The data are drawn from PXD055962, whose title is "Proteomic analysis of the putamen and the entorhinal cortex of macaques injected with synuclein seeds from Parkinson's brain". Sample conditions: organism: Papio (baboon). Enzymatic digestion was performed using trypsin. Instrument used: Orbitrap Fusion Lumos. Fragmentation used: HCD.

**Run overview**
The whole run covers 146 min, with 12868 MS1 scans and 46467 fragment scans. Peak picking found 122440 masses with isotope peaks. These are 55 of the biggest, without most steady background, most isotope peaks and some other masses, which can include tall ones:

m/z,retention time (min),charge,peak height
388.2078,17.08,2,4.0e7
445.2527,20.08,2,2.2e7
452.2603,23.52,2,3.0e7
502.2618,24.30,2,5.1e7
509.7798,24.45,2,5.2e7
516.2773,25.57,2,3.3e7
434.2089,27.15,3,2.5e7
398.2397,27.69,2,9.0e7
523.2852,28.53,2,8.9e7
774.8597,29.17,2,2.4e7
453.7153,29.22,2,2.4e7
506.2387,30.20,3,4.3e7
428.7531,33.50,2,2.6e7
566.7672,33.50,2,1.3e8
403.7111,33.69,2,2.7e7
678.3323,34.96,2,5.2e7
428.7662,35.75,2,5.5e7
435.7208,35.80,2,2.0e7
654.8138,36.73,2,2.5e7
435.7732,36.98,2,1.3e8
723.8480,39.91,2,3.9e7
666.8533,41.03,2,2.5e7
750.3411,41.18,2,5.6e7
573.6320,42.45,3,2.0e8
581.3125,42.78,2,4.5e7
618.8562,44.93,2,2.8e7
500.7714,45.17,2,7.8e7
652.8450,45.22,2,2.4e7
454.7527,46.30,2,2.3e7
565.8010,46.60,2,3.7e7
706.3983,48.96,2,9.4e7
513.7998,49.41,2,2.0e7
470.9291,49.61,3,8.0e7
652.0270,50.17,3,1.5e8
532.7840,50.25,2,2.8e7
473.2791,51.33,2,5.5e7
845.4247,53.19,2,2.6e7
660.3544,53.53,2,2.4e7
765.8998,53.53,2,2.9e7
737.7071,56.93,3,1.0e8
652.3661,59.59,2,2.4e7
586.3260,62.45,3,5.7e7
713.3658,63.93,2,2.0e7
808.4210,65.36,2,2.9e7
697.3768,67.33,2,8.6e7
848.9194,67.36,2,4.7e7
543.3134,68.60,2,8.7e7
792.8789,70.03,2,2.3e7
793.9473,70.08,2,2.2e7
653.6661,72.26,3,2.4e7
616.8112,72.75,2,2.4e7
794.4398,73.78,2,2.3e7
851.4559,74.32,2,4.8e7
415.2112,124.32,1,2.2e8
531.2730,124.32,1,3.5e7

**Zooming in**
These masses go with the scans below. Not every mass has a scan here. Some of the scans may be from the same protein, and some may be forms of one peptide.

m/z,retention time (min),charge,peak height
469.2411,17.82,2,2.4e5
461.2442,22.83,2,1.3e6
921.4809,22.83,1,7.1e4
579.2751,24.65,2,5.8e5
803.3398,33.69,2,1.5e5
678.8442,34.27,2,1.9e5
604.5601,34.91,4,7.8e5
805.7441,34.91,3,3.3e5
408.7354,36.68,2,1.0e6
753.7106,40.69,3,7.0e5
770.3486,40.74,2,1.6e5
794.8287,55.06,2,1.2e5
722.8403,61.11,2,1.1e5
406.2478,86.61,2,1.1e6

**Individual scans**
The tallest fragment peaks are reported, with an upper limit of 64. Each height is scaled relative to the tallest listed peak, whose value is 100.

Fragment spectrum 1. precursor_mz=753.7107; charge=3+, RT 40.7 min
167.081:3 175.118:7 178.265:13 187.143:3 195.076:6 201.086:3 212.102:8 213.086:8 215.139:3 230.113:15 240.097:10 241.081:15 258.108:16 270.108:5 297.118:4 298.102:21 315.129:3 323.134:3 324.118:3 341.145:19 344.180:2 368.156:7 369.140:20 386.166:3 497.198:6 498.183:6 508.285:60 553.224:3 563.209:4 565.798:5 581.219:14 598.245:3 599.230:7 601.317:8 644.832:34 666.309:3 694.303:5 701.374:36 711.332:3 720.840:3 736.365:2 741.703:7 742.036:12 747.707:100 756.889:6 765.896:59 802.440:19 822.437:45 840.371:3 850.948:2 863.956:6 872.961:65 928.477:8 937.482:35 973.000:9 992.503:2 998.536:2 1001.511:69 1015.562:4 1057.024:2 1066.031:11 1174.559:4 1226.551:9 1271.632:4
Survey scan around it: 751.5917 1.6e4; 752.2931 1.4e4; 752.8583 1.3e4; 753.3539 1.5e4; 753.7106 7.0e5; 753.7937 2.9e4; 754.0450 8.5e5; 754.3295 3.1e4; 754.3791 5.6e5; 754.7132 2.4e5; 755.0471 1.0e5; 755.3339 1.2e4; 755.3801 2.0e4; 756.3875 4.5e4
Peptide: QEGAETLELSADGRPVTTQTR (very strong, 99%)
Source protein: Vesicular glutamate transporter 1 (SLC17A7, A0A0A0MUK5, Papio anubis)
Peak annotations:
175.118 y1
802.440 y7
1015.562 y9
508.285 y9++
565.798 y10++
601.317 y11++
644.832 y12++
701.374 y13++
765.896 y14++
822.437 y15++
872.961 y16++
937.482 y17++
973.000 y18++
1001.511 y19++
1066.031 y20++
258.108 b2
315.129 b3
386.166 b4
998.536 y9-NH3
1271.632 y12-NH3
756.889 y14-H2O++
863.956 y16-H2O++
928.477 y17-H2O++
1057.024 y20-H2O++
240.097 b2-H2O
241.081 b2-NH3
297.118 b3-H2O
298.102 b3-NH3
368.156 b4-H2O
369.140 b4-NH3
497.198 b5-H2O
498.183 b5-NH3
598.245 b6-H2O
599.230 b6-NH3
711.332 b7-H2O
840.371 b8-H2O
1226.551 b12-H2O
230.113 a2
747.707 prec-H2O+++
187.143 int(TL-CO)
201.086 int(AE)
215.139 int(TL)
344.180 int(ETL)

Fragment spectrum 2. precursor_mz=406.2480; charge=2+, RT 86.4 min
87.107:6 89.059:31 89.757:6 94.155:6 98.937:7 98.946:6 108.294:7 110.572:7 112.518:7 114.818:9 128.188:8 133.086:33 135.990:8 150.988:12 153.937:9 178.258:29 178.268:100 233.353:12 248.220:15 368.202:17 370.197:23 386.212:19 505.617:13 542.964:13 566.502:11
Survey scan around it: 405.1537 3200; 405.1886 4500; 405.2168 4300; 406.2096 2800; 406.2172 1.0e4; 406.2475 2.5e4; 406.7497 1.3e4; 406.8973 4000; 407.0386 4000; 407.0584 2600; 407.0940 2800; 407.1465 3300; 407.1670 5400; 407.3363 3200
Peptide: RVLGGPGR (weak, 60%)
Source protein: Dynactin subunit 1 (DCTN1, A0A8I5NN68, Papio anubis), if the peptide is right
Peak annotations:
386.212 y4
368.202 y4-H2O

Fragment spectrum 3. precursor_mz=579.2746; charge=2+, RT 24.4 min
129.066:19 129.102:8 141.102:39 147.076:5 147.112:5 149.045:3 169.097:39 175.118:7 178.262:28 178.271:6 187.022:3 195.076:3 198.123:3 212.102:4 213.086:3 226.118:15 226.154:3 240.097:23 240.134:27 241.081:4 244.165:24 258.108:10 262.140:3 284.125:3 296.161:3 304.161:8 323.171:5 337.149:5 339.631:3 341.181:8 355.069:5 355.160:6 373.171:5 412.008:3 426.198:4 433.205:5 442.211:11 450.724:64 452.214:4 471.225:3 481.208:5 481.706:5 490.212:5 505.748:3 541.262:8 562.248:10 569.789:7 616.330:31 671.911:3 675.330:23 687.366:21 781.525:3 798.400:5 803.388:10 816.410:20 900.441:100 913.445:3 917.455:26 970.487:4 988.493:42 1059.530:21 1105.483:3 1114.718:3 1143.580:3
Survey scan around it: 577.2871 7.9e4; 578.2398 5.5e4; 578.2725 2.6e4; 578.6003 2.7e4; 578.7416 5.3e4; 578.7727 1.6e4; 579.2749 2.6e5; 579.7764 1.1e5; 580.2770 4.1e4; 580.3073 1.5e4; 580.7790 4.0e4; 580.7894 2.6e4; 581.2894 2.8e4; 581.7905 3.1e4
Peptide: EQPQLEEER (very strong, 99%)
Source protein: Transmembrane protein 163 (TMEM163, A0A096NDI7, Papio anubis)
Peak annotations:
175.118 y1
304.161 y2
433.205 y3
562.248 y4
675.330 y5
803.388 y6
900.441 y7
450.724 y7++
258.108 b2
355.160 b3
442.211 y7-NH3++
505.748 y8-H2O++
240.097 b2-H2O
241.081 b2-NH3
337.149 b3-H2O

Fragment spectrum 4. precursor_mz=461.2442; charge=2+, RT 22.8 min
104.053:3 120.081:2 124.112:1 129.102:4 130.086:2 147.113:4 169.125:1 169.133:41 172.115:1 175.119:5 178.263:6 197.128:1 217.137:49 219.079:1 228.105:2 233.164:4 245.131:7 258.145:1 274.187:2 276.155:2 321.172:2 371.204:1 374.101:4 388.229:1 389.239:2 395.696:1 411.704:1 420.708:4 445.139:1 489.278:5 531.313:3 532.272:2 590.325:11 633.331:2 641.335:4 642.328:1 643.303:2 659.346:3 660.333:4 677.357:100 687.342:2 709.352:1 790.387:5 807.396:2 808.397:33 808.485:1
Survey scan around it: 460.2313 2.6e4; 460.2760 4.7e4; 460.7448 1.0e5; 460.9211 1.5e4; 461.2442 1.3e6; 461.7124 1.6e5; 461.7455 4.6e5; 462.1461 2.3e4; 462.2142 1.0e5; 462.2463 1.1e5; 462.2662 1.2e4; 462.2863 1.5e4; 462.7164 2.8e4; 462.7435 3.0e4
Peptide: IMSTTNVR (very strong, 99%)
Source protein: Vesicular glutamate transporter 1 (SLC17A7, A0A0A0MUK5, Papio anubis)
Peak annotations:
175.119 y1
274.187 y2
388.229 y3
489.278 y4
590.325 y5
677.357 y6
808.397 y7
245.131 b2
371.204 y3-NH3
659.346 y6-H2O
660.333 y6-NH3
790.387 y7-H2O
395.696 y7-H2O++
217.137 a2
219.079 int(MS)
104.053 imm(M)

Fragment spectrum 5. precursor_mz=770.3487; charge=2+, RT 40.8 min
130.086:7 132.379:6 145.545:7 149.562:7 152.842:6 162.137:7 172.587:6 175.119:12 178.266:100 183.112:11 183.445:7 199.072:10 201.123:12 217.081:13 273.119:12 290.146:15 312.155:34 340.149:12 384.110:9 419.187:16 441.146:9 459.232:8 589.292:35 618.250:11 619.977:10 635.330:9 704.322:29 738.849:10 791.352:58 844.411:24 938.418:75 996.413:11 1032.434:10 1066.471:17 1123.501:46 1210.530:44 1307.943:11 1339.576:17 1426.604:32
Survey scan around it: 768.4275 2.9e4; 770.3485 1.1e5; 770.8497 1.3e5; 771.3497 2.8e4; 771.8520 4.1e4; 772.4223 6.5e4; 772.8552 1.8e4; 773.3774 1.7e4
Peptide: ISESGQFSDGLEDR (very strong, 99%)
Source protein: Transmembrane protein 163 (TMEM163, A0A096NDI7, Papio anubis)
Peak annotations:
175.119 y1
290.146 y2
419.187 y3
589.292 y5
704.322 y6
791.352 y7
938.418 y8
1066.471 y9
1123.501 y10
1210.530 y11
1339.576 y12
1426.604 y13
201.123 b2
273.119 y2-NH3
183.112 b2-H2O
312.155 b3-H2O
199.072 int(SE-H2O)
217.081 int(SE)

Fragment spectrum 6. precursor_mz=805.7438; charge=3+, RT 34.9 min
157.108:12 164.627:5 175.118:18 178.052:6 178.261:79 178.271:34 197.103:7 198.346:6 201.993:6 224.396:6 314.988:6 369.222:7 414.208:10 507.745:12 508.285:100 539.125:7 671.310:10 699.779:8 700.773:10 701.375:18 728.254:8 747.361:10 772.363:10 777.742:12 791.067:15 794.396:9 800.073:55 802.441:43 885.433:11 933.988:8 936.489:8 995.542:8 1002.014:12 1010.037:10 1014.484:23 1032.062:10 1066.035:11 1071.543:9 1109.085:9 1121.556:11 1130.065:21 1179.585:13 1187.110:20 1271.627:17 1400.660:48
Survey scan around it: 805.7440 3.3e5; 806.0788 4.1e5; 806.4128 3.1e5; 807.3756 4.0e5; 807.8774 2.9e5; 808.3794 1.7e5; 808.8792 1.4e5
Relative to scan 1, the neutral mass is about 156.10 Da heavier. Shared peaks include scan 1's y1, y7, y9++, y13++ and y20++. Shifted by that mass: that scan's b2 to 414.208 (b3 here).
Peptide: RQEGAETLELSADGRPVTTQTR (strong, 90%)
Source protein: Vesicular glutamate transporter 1 (SLC17A7, A0A0A0MUK5, Papio anubis)
Peak annotations:
175.118 y1
802.441 y7
508.285 y9++
701.375 y13++
1066.035 y20++
1130.065 y21++
414.208 b3
671.310 b6
772.363 b7
885.433 b8
1014.484 b9
507.745 b9++
1400.660 b13
157.108 y1-H2O
1271.627 y12-NH3
1121.556 y21-NH3++
800.073 prec-NH3+++

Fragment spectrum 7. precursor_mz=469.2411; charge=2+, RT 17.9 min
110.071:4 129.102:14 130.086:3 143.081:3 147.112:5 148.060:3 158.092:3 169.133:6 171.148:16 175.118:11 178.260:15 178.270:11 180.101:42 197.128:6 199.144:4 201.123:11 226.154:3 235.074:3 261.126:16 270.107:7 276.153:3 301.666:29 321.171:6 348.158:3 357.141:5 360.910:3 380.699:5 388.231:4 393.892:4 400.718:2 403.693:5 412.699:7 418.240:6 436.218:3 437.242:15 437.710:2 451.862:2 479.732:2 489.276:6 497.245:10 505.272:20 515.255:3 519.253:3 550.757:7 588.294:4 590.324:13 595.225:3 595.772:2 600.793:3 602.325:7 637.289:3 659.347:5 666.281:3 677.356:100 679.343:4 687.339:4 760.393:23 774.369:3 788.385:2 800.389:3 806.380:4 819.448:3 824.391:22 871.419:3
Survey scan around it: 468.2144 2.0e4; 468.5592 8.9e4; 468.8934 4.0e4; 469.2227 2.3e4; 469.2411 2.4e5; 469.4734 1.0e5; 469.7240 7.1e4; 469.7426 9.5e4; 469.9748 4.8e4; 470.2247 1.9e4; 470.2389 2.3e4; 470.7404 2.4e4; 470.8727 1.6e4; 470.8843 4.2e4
Against scan 4, this peptide measures about 15.99 Da heavier. Shared peaks include that scan's y1, y3, y4, y5 and y6. Shifted by that mass: that scan's b2 to 261.126, y7 to 824.391.
Peptide: IM(ox)STTNVR (very strong, 99%)
Source protein: Vesicular glutamate transporter 1 (SLC17A7, A0A0A0MUK5, Papio anubis)
Peak annotations:
175.118 y1
388.231 y3
489.276 y4
590.324 y5
677.356 y6
824.391 y7
412.699 y7++
261.126 b2
348.158 b3
158.092 y1-NH3
659.347 y6-H2O
760.393 y7-CH4SO
806.380 y7-H2O
380.699 y7-CH4SO++
403.693 y7-H2O++
197.128 b2-CH4SO
437.242 prec-CH4SO++

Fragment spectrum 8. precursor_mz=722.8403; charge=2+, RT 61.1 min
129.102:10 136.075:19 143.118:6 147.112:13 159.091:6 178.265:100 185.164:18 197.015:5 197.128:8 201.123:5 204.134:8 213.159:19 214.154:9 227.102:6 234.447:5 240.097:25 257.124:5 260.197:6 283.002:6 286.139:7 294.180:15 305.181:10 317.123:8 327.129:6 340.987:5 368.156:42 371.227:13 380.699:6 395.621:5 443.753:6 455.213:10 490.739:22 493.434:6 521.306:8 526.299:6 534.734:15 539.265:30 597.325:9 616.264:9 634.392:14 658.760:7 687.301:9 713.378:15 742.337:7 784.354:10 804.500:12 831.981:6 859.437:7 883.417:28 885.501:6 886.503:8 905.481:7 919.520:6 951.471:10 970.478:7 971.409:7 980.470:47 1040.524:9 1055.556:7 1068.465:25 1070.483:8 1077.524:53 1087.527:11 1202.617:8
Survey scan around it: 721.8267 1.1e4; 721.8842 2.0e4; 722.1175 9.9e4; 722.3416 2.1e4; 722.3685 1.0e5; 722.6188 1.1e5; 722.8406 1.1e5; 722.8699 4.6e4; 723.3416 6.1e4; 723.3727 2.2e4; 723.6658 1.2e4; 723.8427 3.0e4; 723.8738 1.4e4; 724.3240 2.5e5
Peptide: (pyro)-QQQPPPETFDFK (very strong, 99%)
Source protein: Dynactin subunit 1 (DCTN1, A0A8I5NN68, Papio anubis)
Peak annotations:
147.112 y1
294.180 y2
883.417 y7
980.470 y8
490.739 y8++
1077.524 y9
539.265 y9++
240.097 b2
368.156 b3
129.102 y1-H2O
687.301 int(PPETFD)

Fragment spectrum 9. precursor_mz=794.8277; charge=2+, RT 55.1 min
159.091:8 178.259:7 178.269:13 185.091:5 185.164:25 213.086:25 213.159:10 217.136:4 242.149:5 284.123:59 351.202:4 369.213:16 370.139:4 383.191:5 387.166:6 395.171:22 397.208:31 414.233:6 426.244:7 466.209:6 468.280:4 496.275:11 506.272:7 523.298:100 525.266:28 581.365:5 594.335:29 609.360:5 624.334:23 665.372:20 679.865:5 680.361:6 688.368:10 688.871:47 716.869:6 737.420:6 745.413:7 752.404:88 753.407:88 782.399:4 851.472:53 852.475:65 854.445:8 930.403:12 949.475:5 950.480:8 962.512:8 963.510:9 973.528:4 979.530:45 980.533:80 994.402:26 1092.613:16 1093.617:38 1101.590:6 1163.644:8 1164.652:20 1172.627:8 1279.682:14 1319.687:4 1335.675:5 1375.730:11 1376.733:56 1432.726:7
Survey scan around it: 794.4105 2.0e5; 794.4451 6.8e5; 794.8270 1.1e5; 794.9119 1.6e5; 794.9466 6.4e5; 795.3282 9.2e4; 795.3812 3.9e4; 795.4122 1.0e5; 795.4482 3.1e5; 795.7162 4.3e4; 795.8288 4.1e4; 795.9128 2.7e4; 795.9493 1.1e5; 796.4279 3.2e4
Peptide: (pyro)-QPWAEPEEM(ox)SEEK (strong, 90%)
Source protein: Vesicular glutamate transporter 1 (SLC17A7, A0A0A0MUK5, Papio anubis)
Peak annotations:
994.402 y8
395.171 b3
466.209 b4
930.403 y8-CH4SO
159.091 imm(W)
Further peaks fit a co-eluting peptide: VLPDALQVSAAPPGPR (2+), giving b2 213.159, y4 426.244, b5 496.275, y5 523.298, y6 594.335, b6 609.360, y7 665.372, b7 737.420, y8 752.404, y9 851.472, y10 979.530, y11 1092.613, y14 1375.730

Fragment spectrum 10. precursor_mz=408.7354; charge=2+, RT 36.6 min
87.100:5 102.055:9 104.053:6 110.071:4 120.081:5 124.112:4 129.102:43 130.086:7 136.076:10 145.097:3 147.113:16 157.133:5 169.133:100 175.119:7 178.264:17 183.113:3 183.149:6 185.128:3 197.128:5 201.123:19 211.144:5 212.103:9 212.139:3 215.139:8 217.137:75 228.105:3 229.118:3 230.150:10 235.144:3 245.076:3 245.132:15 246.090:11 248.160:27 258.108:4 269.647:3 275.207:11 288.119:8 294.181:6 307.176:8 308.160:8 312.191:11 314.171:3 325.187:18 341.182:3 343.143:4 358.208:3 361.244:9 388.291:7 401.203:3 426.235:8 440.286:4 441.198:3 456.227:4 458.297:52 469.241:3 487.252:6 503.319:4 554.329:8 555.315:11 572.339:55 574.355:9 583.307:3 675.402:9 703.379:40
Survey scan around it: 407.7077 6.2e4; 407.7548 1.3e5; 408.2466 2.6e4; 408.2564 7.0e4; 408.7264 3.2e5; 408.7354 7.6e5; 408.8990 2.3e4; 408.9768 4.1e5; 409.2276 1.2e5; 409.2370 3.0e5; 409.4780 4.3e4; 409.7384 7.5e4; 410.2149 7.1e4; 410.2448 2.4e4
Peptide: LMNPLTK (very strong, 99%)
Source protein: Vesicular glutamate transporter 1 (SLC17A7, A0A0A0MUK5, Papio anubis)
Peak annotations:
147.113 y1
248.160 y2
361.244 y3
458.297 y4
572.339 y5
703.379 y6
245.132 b2
456.227 b4
129.102 y1-H2O
130.086 y1-NH3
230.150 y2-H2O
440.286 y4-H2O
554.329 y5-H2O
555.315 y5-NH3
217.137 a2
183.149 int(PL-CO)
197.128 int(LT-H2O)
211.144 int(PL)
212.103 int(NP)
215.139 int(LT)
246.090 int(MN)
294.181 int(PLT-H2O)
312.191 int(PLT)
325.187 int(NPL)
343.143 int(MNP)
426.235 int(NPLT)
104.053 imm(M)

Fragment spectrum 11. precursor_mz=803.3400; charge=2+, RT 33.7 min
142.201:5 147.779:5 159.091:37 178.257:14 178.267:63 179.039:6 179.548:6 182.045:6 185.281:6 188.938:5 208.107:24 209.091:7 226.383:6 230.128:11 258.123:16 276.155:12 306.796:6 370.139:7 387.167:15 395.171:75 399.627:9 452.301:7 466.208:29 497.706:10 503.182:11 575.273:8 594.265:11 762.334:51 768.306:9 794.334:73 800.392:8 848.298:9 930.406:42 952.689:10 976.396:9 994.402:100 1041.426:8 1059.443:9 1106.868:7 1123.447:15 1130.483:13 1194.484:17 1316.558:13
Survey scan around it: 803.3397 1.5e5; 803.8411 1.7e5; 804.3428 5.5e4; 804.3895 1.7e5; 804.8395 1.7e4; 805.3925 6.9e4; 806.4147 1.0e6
Peptide: QPWAEPEEM(ox)SEEK (strong, 90%)
Source protein: Vesicular glutamate transporter 1 (SLC17A7, A0A0A0MUK5, Papio anubis)
Peak annotations:
276.155 y2
768.306 y6
994.402 y8
497.706 y8++
1123.447 y9
1194.484 y10
930.406 y8-CH4SO
976.396 y8-H2O
1059.443 y9-CH4SO
1130.483 y10-CH4SO
1316.558 y11-CH4SO
208.107 b2-H2O
209.091 b2-NH3
395.171 b3-NH3
466.208 b4-NH3
594.265 b5-H2O
794.334 prec-H2O++
230.128 int(WA-CO)
258.123 int(WA)
387.167 int(WAE)
503.182 int(PEEM(ox))
159.091 imm(W)

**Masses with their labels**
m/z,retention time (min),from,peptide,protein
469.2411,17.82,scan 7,IM(ox)STTNVR,SLC17A7
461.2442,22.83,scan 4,IMSTTNVR,SLC17A7
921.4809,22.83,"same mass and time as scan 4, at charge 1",IMSTTNVR,SLC17A7
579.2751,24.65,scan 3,EQPQLEEER,TMEM163
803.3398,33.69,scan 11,QPWAEPEEM(ox)SEEK,SLC17A7
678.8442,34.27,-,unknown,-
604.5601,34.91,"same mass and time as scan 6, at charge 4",RQEGAETLELSADGRPVTTQTR,SLC17A7
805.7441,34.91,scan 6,RQEGAETLELSADGRPVTTQTR,SLC17A7
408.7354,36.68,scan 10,LMNPLTK,SLC17A7
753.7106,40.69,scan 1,QEGAETLELSADGRPVTTQTR,SLC17A7
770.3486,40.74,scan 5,ISESGQFSDGLEDR,TMEM163
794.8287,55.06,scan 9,(pyro)-QPWAEPEEM(ox)SEEK,SLC17A7
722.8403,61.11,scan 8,(pyro)-QQQPPPETFDFK,DCTN1
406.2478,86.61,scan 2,RVLGGPGR (uncertain),"DCTN1, if the peptide is right"

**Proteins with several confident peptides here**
- Scans 1, 4, 6, 7, 9, 10 and 11: 5 peptides of Vesicular glutamate transporter 1 (SLC17A7, A0A0A0MUK5, Papio anubis). These scans cover residues 26-47, 284-290, 370-377 and 495-507 of its 560 residues.
- Scans 3 and 5: 2 peptides of Transmembrane protein 163 (TMEM163, A0A096NDI7, Papio anubis). These scans cover residues 42-50 and 54-67 of its 289 residues.